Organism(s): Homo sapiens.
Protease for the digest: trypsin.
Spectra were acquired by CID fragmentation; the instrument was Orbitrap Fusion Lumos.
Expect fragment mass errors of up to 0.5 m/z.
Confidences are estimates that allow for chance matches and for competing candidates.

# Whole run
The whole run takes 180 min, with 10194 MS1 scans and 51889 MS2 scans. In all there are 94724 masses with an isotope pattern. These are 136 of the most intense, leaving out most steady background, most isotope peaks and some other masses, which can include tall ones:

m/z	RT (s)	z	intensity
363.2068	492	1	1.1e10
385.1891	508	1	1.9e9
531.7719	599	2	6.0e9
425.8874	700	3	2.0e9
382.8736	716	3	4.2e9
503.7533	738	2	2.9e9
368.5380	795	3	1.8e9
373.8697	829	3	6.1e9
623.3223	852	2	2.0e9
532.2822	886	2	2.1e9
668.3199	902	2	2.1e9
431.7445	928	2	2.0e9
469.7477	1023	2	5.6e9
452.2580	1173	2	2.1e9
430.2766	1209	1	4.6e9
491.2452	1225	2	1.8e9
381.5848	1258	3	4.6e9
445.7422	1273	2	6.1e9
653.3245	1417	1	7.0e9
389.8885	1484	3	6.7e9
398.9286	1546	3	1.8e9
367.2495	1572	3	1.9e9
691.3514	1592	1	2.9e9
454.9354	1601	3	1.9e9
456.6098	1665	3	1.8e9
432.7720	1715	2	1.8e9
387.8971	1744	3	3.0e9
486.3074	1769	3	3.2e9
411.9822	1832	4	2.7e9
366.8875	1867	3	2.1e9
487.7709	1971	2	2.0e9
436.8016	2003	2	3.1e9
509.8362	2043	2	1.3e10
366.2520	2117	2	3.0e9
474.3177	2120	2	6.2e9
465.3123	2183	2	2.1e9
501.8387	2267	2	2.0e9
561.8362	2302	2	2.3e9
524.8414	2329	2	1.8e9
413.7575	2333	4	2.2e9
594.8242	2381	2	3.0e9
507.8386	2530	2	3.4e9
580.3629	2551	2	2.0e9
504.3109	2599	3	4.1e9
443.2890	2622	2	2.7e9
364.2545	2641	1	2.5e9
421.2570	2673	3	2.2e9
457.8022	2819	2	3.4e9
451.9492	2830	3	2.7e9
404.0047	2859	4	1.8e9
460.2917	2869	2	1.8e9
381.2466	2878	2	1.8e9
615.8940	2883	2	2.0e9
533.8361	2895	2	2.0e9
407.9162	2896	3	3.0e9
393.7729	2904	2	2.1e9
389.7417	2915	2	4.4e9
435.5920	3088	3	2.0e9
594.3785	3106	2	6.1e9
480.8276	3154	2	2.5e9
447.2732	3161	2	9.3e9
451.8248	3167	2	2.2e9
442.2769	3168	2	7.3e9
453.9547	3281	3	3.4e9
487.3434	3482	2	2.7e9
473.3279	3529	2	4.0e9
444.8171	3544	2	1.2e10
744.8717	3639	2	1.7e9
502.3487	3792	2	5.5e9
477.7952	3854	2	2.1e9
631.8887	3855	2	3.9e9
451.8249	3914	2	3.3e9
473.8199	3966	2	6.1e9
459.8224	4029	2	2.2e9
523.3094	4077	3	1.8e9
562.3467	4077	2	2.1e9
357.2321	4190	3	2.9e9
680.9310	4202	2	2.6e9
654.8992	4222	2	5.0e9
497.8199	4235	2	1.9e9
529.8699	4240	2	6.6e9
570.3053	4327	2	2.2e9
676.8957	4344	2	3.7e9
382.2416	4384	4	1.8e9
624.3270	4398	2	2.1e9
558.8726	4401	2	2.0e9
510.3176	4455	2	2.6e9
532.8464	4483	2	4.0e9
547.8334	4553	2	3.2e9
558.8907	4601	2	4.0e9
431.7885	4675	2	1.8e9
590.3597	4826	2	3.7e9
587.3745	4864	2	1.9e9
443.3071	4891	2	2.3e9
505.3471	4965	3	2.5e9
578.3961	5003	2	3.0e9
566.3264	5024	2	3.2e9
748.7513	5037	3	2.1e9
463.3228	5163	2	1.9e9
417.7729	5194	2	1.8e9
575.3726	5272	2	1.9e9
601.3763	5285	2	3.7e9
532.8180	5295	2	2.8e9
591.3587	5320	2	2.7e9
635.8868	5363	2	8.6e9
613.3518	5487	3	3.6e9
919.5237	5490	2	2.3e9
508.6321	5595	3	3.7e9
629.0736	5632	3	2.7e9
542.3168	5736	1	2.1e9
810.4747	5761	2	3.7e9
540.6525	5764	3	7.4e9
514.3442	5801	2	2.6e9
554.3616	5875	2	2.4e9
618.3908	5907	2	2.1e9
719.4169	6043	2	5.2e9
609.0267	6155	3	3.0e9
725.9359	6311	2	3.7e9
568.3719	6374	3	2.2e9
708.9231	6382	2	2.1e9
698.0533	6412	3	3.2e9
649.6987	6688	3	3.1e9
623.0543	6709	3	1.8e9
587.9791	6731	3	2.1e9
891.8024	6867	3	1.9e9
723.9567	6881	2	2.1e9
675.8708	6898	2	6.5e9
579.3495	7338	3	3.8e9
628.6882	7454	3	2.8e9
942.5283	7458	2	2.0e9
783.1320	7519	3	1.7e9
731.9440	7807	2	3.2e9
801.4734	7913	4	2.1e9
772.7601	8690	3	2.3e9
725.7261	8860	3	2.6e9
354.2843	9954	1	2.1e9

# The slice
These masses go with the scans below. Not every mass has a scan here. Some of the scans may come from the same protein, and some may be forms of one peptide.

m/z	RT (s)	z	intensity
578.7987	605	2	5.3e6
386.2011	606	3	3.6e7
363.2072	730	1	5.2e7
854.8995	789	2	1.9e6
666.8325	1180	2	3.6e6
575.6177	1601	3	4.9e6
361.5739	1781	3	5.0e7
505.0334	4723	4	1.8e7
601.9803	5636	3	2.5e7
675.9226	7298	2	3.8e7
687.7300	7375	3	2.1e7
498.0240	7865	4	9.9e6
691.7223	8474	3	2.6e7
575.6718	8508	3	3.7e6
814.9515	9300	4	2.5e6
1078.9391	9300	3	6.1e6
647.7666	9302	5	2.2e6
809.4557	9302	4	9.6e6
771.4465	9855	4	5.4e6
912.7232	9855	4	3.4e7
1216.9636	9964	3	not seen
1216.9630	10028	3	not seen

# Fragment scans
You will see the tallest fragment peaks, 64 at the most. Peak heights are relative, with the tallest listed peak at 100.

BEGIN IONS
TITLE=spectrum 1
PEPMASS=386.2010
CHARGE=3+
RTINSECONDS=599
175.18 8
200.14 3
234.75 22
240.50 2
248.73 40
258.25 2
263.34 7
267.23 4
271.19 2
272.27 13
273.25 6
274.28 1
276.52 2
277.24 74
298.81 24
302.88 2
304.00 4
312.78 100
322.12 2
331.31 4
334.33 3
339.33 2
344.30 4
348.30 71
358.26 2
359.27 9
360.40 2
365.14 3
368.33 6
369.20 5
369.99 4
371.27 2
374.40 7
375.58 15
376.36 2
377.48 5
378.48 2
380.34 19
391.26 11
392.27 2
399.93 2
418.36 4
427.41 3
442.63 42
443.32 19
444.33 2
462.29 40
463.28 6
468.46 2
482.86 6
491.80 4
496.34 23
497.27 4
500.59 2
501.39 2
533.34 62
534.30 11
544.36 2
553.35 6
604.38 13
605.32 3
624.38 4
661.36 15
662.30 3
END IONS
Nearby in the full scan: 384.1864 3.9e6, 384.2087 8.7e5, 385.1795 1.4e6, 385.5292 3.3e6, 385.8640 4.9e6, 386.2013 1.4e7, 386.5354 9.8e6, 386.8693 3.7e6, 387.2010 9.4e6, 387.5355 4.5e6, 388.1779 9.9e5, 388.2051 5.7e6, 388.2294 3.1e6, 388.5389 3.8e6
Marked peaks: 175.18 y1+ | 391.26 y3+ | 462.29 y4+ | 533.34 y5+ | 604.38 y6+ | 661.36 y7+ | 399.93 y8++ | 359.27 b1+ | 496.34 b2+ | 248.73 b2++ | 553.35 b3+ | 277.24 b3++ | 624.38 b4+ | 312.78 b4++ | 348.30 b5++ | 427.41 b7++ | 491.80 b8++ | 380.34 parent-H2O+++ | 360.40 b1+ iso1 | 392.27 y3+ iso1 | 463.28 y4+ iso1 | 497.27 b2+ iso1 | 534.30 y5+ iso1 | 605.32 y6+ iso1 | 662.30 y7+ iso1
Putative IDs:
#1 [+229.1629]-EHGAAASER (confidence 99%)

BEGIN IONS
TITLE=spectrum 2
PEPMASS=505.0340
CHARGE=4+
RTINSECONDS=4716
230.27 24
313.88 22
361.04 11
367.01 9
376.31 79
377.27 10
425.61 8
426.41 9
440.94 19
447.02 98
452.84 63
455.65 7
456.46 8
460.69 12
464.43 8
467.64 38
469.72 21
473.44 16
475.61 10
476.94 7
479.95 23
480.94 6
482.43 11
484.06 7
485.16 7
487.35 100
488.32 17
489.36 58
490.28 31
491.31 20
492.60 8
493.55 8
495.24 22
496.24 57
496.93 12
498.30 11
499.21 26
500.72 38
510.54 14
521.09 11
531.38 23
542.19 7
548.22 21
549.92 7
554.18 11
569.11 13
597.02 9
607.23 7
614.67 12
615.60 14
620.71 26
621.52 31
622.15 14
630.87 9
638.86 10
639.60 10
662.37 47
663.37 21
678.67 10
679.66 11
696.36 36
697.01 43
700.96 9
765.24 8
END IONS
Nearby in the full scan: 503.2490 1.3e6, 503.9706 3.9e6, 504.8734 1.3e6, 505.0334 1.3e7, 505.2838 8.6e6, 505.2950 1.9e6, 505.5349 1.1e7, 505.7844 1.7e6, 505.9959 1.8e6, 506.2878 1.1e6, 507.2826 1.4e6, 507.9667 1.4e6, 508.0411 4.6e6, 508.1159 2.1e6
Marked peaks: 376.31 y1+ | 489.36 y2+ | 549.92 y5++ | 614.67 y6++ | 678.67 y7++ | 452.84 y7+++ | 662.37 b3+ | 638.86 b6++ | 696.36 b7++ | 765.24 b8++ | 500.72 parent-H2O++++ | 377.27 y1+ iso1 | 663.37 b3+ iso1
Putative IDs:
#1 [+229.1629]-MWDQEK[+229.1629]DHLK[+229.1629] (confidence 99%)

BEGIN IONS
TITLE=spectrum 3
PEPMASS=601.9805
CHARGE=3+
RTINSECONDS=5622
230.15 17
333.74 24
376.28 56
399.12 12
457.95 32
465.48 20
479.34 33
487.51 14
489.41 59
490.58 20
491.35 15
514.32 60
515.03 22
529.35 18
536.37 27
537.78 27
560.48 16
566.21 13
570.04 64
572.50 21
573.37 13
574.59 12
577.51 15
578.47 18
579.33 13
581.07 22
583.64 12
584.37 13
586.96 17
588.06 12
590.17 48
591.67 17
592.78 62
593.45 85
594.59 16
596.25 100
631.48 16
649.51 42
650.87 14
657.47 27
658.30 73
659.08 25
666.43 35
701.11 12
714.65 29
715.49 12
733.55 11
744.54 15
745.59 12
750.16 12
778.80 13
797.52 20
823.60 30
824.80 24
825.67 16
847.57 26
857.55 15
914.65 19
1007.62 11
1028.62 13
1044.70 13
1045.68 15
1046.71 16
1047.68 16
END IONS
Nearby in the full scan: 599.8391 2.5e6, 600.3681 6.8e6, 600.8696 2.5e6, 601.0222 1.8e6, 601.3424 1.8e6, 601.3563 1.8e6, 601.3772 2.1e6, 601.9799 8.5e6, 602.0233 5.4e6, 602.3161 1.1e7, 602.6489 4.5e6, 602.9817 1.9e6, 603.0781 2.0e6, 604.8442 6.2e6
Marked peaks: 376.28 y1+ | 489.41 y2+ | 733.55 y4+ | 847.57 y5+ | 1007.62 y6+ | 570.04 y7++ | 529.35 b2+ | 666.43 b3+ | 333.74 b3++ | 797.52 b4+ | 479.34 b5++ | 536.37 b6++ | 658.30 b8++ | 649.51 b8-H2O++ | 596.25 parent-H2O+++ | 490.58 y2+ iso1
Putative IDs:
#1 [+229.1629]-WIHMC[+57.0215]NEDIK[+229.1629] (confidence 99%)

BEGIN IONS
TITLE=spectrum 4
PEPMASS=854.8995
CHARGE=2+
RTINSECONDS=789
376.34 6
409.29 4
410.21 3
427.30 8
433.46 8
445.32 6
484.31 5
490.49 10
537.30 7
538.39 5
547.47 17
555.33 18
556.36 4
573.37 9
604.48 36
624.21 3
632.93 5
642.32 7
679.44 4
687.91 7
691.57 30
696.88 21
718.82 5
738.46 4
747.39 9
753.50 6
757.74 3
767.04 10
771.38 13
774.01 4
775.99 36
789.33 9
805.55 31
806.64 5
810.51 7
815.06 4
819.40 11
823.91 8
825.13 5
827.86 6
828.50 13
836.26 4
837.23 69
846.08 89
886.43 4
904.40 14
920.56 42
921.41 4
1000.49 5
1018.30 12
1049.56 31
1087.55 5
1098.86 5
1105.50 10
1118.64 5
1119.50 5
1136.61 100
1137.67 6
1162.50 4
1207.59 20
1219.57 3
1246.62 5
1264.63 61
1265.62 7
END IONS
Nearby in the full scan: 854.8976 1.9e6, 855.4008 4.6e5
Marked peaks: 376.34 y1+ | 433.46 y2+ | 490.49 y3+ | 547.47 y4+ | 604.48 y5+ | 691.57 y6+ | 805.55 y7+ | 920.56 y8+ | 1049.56 y9+ | 1136.61 y10+ | 1207.59 y11+ | 1264.63 y12+ | 632.93 y12++ | 696.88 y13++ | 747.39 y14++ | 775.99 y15++ | 819.40 y16++ | 445.32 b5+ | 573.37 b7+ | 789.33 b9+ | 904.40 b10+ | 1105.50 b12+ | 1162.50 b13+ | 1219.57 b14+ | 1118.64 y10-H2O+ | 1119.50 y10-NH3+ | 1246.62 y12-H2O+ | 767.04 y15-H2O++ | 427.30 b5-H2O+ | 484.31 b6-H2O+ | 555.33 b7-H2O+ | 642.32 b8-H2O+ | 771.38 b9-H2O+ | 886.43 b10-H2O+ | 1000.49 b11-H2O+ | 1087.55 b12-H2O+ | 846.08 parent-H2O++ | 806.64 y7+ iso1 | 921.41 y8+ iso1 | 1137.67 y10+ iso1 | 1265.62 y12+ iso1
Putative IDs:
#1 ASGTQGASEDNSGGGGK[+229.1629] (confidence 99%)

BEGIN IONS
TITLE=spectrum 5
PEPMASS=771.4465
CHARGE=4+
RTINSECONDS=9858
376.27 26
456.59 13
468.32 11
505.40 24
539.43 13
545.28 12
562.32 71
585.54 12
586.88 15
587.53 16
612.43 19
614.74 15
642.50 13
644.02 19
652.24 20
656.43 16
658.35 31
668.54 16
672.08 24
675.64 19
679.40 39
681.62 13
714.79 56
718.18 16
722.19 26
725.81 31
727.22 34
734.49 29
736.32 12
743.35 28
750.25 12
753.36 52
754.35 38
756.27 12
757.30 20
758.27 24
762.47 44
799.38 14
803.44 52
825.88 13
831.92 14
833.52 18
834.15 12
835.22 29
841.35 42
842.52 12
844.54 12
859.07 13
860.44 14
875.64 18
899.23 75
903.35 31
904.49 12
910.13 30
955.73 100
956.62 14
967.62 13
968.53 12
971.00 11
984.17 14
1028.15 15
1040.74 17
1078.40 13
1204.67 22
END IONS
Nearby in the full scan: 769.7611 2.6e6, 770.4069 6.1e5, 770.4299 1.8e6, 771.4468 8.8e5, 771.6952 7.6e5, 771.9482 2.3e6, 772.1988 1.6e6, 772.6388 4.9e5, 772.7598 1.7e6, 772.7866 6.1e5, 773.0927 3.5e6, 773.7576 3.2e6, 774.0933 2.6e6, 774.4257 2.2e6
Marked peaks: 376.27 y1+ | 505.40 y2+ | 562.32 y3+ | 875.64 y6+ | 587.53 y9++ | 644.02 y10++ | 656.43 b4+ | 734.49 b12++ | 899.23 b15++ | 955.73 b16++ | 984.17 b17++ | 1040.74 b18++ | 1204.67 b21++ | 545.28 y3-NH3+
Putative IDs:
#1 [+229.1629]-LLLSALAQEDLASEILGLQEAIGEK[+229.1629] (confidence 90%)

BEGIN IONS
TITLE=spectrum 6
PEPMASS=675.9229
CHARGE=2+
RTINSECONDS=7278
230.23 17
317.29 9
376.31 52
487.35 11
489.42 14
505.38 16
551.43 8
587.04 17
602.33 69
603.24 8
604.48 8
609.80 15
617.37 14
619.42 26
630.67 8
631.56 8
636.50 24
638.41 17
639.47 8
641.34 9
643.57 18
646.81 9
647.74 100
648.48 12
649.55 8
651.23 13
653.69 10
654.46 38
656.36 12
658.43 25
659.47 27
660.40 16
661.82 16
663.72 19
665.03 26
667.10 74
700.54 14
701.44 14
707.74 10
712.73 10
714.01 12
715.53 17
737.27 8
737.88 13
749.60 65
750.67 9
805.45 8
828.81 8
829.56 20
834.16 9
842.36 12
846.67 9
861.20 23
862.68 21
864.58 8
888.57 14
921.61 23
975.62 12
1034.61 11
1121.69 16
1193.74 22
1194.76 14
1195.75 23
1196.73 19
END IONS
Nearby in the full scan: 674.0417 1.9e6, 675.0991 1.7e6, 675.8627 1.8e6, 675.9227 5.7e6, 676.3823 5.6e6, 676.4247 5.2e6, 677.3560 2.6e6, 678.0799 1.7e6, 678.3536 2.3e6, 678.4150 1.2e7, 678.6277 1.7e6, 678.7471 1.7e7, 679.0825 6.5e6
Marked peaks: 376.31 y1+ | 489.42 y2+ | 636.50 y3+ | 749.60 y4+ | 864.58 y5+ | 921.61 y6+ | 1034.61 y7+ | 317.29 b1+ | 487.35 b3+ | 602.33 b4+ | 715.53 b5+ | 862.68 b6+ | 975.62 b7+ | 619.42 y3-NH3+ | 667.10 parent-H2O++ | 603.24 b4+ iso1 | 750.67 y4+ iso1
Putative IDs:
#1 [+229.1629]-SIGDIFLK[+229.1629] (confidence 99%)

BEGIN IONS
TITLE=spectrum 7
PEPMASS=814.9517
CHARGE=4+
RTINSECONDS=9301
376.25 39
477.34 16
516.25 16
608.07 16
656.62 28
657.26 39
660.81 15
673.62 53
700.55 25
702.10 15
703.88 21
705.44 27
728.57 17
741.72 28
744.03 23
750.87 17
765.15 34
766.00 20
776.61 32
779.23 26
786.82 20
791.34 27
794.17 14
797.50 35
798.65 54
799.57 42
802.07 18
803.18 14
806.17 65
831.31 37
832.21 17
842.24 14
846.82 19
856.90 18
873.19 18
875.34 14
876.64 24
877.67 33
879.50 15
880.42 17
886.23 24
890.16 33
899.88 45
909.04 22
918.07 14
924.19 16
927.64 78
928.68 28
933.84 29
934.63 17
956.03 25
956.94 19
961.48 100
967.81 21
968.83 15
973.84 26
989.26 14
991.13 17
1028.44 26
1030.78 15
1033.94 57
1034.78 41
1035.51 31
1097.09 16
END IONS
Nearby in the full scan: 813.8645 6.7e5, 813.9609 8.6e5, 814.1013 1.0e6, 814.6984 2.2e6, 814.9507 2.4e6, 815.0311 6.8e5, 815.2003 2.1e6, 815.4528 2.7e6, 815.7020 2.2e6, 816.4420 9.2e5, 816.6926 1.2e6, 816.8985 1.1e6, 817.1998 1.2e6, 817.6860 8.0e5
Marked peaks: 376.25 y1+ | 1030.78 y5+ | 673.62 y8++ | 798.65 y10++ | 842.24 y11++ | 899.88 y12++ | 705.44 b4+ | 831.31 b13++ | 991.13 b16-H2O++
Putative IDs:
#1 [+229.1629]-QEAFLLNEDLGDSLDSVEALLK[+229.1629]K[+229.1629] plus a sodium ion in place of a proton (+21.982 Da), site not determined (confidence 90%)

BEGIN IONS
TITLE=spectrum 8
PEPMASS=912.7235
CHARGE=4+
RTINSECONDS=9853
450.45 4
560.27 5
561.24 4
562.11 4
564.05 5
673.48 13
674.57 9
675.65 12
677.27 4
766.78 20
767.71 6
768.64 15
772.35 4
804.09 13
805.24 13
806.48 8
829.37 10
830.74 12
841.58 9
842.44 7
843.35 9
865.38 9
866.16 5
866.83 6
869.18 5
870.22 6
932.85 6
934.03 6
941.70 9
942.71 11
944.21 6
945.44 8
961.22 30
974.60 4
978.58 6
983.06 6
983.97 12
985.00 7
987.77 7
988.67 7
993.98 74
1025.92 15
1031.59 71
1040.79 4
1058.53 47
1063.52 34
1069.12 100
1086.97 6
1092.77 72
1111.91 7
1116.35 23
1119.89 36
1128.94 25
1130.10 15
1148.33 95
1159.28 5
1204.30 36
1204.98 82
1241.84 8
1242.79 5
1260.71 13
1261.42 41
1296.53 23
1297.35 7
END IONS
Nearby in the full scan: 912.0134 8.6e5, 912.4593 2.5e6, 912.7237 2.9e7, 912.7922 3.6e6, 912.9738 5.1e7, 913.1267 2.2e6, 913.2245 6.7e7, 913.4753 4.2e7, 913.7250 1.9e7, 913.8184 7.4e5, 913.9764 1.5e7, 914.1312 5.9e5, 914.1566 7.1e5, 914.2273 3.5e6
Marked peaks: 1241.84 y12+ | 843.35 y16++ | 1025.92 y20++ | 1204.30 b20++ | 1260.71 b21++ | 1296.53 b22++ | 1242.79 y12+ iso1
Putative IDs:
#1 [+229.1629]-LYQVEYAMEAIGHAGTC[+57.0215]LGILANDGVLLAAER (confidence 60%)
#2 other (confidence 40%)

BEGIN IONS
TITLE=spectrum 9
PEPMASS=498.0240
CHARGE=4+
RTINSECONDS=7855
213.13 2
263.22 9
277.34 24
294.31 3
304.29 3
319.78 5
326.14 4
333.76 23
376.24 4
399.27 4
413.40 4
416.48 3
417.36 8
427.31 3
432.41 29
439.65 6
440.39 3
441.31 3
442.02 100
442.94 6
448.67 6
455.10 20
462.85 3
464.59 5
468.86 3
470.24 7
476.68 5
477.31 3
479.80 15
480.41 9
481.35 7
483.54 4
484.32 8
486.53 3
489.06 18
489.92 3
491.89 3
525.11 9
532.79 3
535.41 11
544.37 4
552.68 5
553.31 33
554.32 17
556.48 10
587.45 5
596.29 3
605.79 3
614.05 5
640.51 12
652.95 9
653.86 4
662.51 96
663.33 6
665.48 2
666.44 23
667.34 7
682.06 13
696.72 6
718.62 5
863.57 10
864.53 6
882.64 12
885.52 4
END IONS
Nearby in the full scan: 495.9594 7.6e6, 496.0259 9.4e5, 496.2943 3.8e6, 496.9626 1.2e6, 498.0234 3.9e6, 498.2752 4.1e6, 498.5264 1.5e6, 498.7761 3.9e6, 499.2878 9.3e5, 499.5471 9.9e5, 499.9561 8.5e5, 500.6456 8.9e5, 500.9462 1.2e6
Marked peaks: 304.29 y2+ | 417.36 y3+ | 885.52 y7+ | 556.48 y9++ | 614.05 y10++ | 662.51 y11++ | 442.02 y11+++ | 479.80 y12+++ | 553.31 b3+ | 277.34 b3++ | 666.44 b4+ | 535.41 b3-H2O+ | 652.95 b10-H2O++ | 333.76 b4++ or y8+++
Putative IDs:
#1 [+229.1629]-EGHLPDLLSMIHIER (confidence 99%)

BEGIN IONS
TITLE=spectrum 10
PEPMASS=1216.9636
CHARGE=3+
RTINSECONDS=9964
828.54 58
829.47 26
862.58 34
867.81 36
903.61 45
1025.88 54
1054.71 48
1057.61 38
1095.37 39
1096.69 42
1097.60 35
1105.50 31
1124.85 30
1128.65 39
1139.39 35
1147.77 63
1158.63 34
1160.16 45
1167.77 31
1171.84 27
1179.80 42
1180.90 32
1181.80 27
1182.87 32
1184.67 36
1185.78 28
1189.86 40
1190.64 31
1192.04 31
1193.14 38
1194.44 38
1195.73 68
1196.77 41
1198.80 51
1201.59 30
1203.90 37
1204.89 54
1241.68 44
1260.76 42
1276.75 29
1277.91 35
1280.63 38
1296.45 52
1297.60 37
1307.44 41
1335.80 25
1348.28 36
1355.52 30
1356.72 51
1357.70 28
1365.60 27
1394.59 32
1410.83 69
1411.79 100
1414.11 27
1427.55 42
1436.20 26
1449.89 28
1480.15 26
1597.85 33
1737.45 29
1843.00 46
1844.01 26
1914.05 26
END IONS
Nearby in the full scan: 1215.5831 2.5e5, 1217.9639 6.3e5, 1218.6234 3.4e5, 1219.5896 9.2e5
Marked peaks: 828.54 y8+ | 1057.61 y10+ | 1128.65 y11+ | 1241.68 y12+ | 1411.79 y14+ | 1843.00 y18+ | 1914.05 y19+ | 1054.71 y21++ | 1276.75 y25++ | 862.58 b5+ | 1096.69 b7+ | 1356.72 b9+ | 1597.85 b12+ | 903.61 b14++ | 1147.77 b19++ | 1260.76 b21++ | 1296.45 b22++ | 1410.83 b24++ | 1737.45 b31++ | 1480.15 b26-H2O++ or b26-NH3++ | 829.47 y8+ iso1 | 1097.60 b7+ iso1 | 1357.70 b9+ iso1 | 1844.01 y18+ iso1
Putative IDs:
#1 [+229.1629]-LYQVEYAMEAIGHAGTC[+57.0215]LGILANDGVLLAAER at M+1 (confidence 99%)

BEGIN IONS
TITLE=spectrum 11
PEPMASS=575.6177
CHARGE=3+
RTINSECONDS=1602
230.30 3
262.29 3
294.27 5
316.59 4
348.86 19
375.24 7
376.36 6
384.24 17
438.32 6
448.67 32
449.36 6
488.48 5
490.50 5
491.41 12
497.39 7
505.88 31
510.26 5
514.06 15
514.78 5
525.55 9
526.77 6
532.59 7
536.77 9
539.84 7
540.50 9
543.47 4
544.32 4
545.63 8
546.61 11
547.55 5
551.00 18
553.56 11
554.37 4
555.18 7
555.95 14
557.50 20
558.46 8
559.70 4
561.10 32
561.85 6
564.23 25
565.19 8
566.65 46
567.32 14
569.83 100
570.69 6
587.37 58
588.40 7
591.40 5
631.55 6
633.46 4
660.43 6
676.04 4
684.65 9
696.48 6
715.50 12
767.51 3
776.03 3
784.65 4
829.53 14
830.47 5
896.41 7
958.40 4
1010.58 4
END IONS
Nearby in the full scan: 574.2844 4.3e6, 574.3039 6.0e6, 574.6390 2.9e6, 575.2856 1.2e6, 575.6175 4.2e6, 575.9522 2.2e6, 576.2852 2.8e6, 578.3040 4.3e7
Marked peaks: 262.29 y2+ | 375.24 y3+ | 490.50 y4+ | 587.37 y5+ | 715.50 y6+ | 829.53 y7+ | 958.40 y8+ | 438.32 b2+ | 567.32 b3+ | 696.48 b4+ | 348.86 b4++ | 767.51 b5+ | 384.24 b5++ | 896.41 b6+ | 448.67 b6++ | 1010.58 b7+ | 505.88 b7++ | 676.04 b10++ | 776.03 b12++ | 561.10 b8-H2O++ | 588.40 y5+ iso1 | 830.47 y7+ iso1
Putative IDs:
#1 [+229.1629]-AHEEAENQPDLSR (confidence 99%)

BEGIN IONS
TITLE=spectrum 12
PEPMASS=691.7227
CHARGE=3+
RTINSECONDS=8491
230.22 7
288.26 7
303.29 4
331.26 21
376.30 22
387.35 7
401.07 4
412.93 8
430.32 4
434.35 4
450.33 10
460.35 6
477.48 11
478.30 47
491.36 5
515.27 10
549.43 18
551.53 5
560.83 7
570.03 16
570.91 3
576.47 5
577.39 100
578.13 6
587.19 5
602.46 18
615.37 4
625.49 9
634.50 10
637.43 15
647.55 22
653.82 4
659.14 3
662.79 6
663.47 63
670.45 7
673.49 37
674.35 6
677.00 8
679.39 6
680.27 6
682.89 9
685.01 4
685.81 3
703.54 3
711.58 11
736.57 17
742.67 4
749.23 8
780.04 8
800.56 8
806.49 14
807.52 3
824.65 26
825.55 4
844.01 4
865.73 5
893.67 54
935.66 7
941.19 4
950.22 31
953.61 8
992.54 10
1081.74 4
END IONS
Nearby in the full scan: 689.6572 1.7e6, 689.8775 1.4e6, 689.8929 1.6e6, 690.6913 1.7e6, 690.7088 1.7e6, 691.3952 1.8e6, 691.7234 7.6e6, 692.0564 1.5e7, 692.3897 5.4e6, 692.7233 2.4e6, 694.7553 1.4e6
Marked peaks: 288.26 y2+ | 387.35 y3+ | 515.27 y4+ | 602.46 y5+ | 806.49 y7+ | 992.54 y9+ | 430.32 b2+ | 711.58 b5+ | 824.65 b6+ | 412.93 b6++ | 953.61 b7+ | 477.48 b7++ | 1081.74 b8+ | 570.03 b9++ | 634.50 b10++ | 736.57 b12++ | 780.04 b13++ | 844.01 b14++ | 893.67 b15++ | 950.22 b16++ | 625.49 y11++ or b10-H2O++ | 807.52 y7+ iso1 | 825.55 b6+ iso1
Putative IDs:
#1 [+229.1629]-SLPALIEQGEGFSQVLR (confidence 99%)

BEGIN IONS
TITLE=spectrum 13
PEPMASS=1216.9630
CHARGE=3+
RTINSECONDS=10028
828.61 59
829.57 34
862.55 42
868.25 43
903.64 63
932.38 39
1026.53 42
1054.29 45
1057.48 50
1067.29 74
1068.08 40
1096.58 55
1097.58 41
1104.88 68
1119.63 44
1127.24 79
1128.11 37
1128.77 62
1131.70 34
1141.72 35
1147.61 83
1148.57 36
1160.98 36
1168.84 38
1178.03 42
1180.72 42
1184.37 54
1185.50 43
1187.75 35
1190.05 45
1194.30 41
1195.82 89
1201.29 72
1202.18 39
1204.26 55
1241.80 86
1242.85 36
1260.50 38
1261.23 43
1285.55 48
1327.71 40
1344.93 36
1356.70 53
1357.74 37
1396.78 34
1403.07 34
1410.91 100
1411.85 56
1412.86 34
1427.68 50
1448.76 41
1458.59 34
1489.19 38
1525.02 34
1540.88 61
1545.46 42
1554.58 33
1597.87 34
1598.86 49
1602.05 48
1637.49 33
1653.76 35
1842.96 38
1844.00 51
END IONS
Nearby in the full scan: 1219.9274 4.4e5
Marked peaks: 828.61 y8+ | 1057.48 y10+ | 1128.77 y11+ | 1241.80 y12+ | 1525.02 y15+ | 1842.96 y18+ | 1026.53 y20++ | 1458.59 y28++ | 1653.76 y31++ | 862.55 b5+ | 1096.58 b7+ | 1356.70 b9+ | 1427.68 b10+ | 1540.88 b11+ | 1597.87 b12+ | 903.64 b14++ | 1147.61 b19++ | 1204.26 b20++ | 1410.91 b24++ | 1489.19 b26++ | 1545.46 b27++ | 1602.05 b28++ | 1637.49 b29++ | 829.57 y8+ iso1 | 1097.58 b7+ iso1 | 1242.85 y12+ iso1 | 1357.74 b9+ iso1 | 1844.00 y18+ iso1
Putative IDs:
#1 [+229.1629]-LYQVEYAMEAIGHAGTC[+57.0215]LGILANDGVLLAAER at M+1 (confidence 99%)

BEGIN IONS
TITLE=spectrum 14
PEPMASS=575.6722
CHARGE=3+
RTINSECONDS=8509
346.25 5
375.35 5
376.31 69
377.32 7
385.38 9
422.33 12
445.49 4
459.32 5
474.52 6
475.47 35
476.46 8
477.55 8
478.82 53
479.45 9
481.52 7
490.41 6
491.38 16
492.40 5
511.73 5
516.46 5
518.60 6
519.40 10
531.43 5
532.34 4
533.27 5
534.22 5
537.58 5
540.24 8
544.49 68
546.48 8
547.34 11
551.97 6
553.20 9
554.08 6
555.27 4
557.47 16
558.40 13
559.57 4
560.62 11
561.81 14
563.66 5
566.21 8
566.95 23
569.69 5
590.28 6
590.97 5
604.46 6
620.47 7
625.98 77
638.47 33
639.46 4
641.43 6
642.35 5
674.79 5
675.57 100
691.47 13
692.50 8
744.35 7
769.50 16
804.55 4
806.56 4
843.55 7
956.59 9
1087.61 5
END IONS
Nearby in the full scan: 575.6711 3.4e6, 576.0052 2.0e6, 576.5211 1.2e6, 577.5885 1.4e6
Marked peaks: 376.31 y1+ | 475.47 y2+ | 638.47 y3+ | 769.50 y4+ | 385.38 y4++ | 843.55 b6+ | 422.33 b6++ | 956.59 b7+ | 478.82 b7++ | 1087.61 b8+ | 544.49 b8++ | 625.98 b9++ | 675.57 b10++ | 620.47 y3-H2O+ | 377.32 y1+ iso1 | 476.46 y2+ iso1 | 639.46 y3+ iso1
Putative IDs:
#1 [+229.1629]-N[+0.9840]GITNLLMYVK[+229.1629] (confidence 65%)
#2 [+229.1629]-NGITN[+0.9840]LLMYVK[+229.1629] (confidence 25%)

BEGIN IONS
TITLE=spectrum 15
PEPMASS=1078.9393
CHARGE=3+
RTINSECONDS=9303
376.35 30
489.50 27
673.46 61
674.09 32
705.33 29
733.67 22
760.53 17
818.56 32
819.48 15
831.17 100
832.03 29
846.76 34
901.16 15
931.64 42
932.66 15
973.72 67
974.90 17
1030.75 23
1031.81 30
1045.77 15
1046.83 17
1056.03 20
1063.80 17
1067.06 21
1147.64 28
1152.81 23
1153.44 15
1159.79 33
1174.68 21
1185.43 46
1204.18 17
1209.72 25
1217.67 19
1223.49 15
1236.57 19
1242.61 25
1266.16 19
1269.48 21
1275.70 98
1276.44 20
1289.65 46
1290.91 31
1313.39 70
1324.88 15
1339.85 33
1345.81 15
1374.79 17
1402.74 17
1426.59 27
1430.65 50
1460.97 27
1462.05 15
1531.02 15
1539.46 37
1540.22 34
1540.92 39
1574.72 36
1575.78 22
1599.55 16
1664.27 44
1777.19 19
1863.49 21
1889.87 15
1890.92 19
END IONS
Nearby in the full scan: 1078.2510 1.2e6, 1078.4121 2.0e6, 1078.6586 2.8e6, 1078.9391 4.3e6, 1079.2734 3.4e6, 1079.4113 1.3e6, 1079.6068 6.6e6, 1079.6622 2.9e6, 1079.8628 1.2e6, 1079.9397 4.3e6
Compared with scan 7, this peptide measures about 21.98 Da lighter. The peaks in common include that scan's b4+, y1+, y5+ and y8++. Moved by the same mass, divided by the ion's charge: scan 7's y11++ to 831.17.
Marked peaks: 376.35 y1+ | 733.67 y2+ | 846.76 y3+ | 1030.75 y5+ | 1159.79 y6+ | 1345.81 y8+ | 673.46 y8++ | 1460.97 y9+ | 831.17 y11++ | 973.72 y14++ | 1152.81 y17++ | 1266.16 y19++ | 705.33 b4+ | 818.56 b5+ | 931.64 b6+ | 1045.77 b7+ | 1174.68 b8+ | 1289.65 b9+ | 1402.74 b10+ | 1574.72 b12+ | 1889.87 b15+ | 1430.65 b22++ | 1242.61 b21-H2O++ | 1374.79 y21++ or a10+ | 819.48 b5+ iso1 | 932.66 b6+ iso1 | 1462.05 y9+ iso1 | 1575.78 b12+ iso1 | 1890.92 b15+ iso1
Putative IDs:
#1 [+229.1629]-QEAFLLNEDLGDSLDSVEALLK[+229.1629]K[+229.1629] (confidence 99%)

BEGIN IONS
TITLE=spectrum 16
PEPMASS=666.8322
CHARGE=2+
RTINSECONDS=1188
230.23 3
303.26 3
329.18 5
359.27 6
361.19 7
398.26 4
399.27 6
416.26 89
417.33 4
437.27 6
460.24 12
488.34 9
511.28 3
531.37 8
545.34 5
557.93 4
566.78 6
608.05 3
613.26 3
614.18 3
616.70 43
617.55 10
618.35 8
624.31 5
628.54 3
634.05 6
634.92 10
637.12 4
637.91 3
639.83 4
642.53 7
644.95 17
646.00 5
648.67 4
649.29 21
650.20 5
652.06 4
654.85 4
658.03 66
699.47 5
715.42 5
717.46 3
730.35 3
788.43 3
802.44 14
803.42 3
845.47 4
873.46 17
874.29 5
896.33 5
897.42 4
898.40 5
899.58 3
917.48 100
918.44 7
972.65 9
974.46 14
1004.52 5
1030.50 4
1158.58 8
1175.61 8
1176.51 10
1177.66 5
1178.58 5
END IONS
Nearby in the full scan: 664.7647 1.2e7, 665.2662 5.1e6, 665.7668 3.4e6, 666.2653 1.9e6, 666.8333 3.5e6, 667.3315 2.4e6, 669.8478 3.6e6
Marked peaks: 303.26 y2+ | 545.34 y4+ | 917.48 y7+ | 974.46 y8+ | 359.27 b1+ | 788.43 b5+ | 1030.50 b7+ | 1158.58 b8+ | 416.26 y3+ or b2+ | 658.03 parent-H2O++ | 918.44 y7+ iso1
Putative IDs:
#1 [+229.1629]-EGNEEEIQR (confidence 98%)

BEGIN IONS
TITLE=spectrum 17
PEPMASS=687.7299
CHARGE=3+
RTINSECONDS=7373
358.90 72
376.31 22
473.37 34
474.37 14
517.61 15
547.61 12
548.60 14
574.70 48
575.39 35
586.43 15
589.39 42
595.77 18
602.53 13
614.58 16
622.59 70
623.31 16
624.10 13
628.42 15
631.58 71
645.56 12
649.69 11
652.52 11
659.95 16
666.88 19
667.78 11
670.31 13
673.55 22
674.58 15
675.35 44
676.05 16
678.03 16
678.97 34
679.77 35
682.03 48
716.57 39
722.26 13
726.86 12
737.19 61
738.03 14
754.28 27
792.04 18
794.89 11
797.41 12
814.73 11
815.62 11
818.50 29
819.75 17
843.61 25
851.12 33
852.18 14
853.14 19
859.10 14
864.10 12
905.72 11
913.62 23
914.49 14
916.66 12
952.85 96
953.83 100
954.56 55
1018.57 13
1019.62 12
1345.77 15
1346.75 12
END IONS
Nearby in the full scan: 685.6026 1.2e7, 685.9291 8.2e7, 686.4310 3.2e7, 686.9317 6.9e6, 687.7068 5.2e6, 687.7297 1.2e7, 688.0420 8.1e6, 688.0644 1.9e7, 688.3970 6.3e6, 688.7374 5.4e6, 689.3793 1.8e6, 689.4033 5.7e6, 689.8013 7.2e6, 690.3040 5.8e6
Marked peaks: 376.31 y1+ | 645.56 y3+ | 716.57 y4+ | 358.90 y4++ | 622.59 y9++ | 679.77 y10++ | 737.19 y11++ | 794.89 y12++ | 851.12 y13++ | 589.39 b3+ | 818.50 b5+ | 1018.57 b7+ | 1345.77 b10+ | 673.55 b10++ | 843.61 b13++ | 628.42 y3-NH3+ | 913.62 y6-NH3+ | 682.03 parent-H2O+++ | 914.49 y6-NH3+ iso1 | 1346.75 b10+ iso1
Putative IDs:
#1 [+229.1629]-MLDNDSILVDAIRK[+229.1629] (confidence 99%)

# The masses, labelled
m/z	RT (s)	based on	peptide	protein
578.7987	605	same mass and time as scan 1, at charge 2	[+229.1629]-EHGAAASER	RBM27
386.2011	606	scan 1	[+229.1629]-EHGAAASER	RBM27
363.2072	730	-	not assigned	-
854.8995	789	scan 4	ASGTQGASEDNSGGGGK[+229.1629]	RAI1
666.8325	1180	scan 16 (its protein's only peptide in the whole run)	[+229.1629]-EGNEEEIQR	TERB1 (rests on one peptide)
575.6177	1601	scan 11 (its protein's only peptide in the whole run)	[+229.1629]-AHEEAENQPDLSR	DOP1B (rests on one peptide)
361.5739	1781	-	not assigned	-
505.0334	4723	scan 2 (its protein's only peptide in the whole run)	[+229.1629]-MWDQEK[+229.1629]DHLK[+229.1629]	COQ7 (rests on one peptide)
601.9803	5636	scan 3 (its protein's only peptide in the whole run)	[+229.1629]-WIHMC[+57.0215]NEDIK[+229.1629]	COG1 (rests on one peptide)
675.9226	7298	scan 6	[+229.1629]-SIGDIFLK[+229.1629]	ECT2
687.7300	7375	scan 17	[+229.1629]-MLDNDSILVDAIRK[+229.1629]	CNOT3
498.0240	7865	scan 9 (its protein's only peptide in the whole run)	[+229.1629]-EGHLPDLLSMIHIER	SLC7A6 (rests on one peptide)
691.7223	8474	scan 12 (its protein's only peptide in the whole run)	[+229.1629]-SLPALIEQGEGFSQVLR	NSL1 (rests on one peptide)
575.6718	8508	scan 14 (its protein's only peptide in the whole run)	[+229.1629]-N[+0.9840]GITNLLMYVK[+229.1629] (site uncertain)	COG1 (rests on one peptide)
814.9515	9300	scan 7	[+229.1629]-QEAFLLNEDLGDSLDSVEALLK[+229.1629]K[+229.1629] plus a sodium ion in place of a proton (+21.982 Da), site not determined	SPTAN1
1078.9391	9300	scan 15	[+229.1629]-QEAFLLNEDLGDSLDSVEALLK[+229.1629]K[+229.1629]	SPTAN1
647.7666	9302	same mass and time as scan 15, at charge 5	[+229.1629]-QEAFLLNEDLGDSLDSVEALLK[+229.1629]K[+229.1629]	SPTAN1
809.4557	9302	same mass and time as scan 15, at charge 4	[+229.1629]-QEAFLLNEDLGDSLDSVEALLK[+229.1629]K[+229.1629]	SPTAN1
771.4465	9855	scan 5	[+229.1629]-LLLSALAQEDLASEILGLQEAIGEK[+229.1629]	RAI1
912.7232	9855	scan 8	[+229.1629]-LYQVEYAMEAIGHAGTC[+57.0215]LGILANDGVLLAAER (uncertain)	PSMA4, if the peptide is right
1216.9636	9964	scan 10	[+229.1629]-LYQVEYAMEAIGHAGTC[+57.0215]LGILANDGVLLAAER at M+1	PSMA4
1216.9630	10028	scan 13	[+229.1629]-LYQVEYAMEAIGHAGTC[+57.0215]LGILANDGVLLAAER at M+1	PSMA4

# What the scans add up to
- Scans 3 and 14: 2 peptides of Conserved oligomeric Golgi complex subunit 1 (COG1, Q8WTW3). These scans cover residues 354-374 of its 980 residues.
- Scans 4 and 5: 2 peptides of Retinoic acid-induced protein 1 (RAI1, Q7Z5J4). These scans cover residues 597-621 and 1481-1497 of its 1906 residues.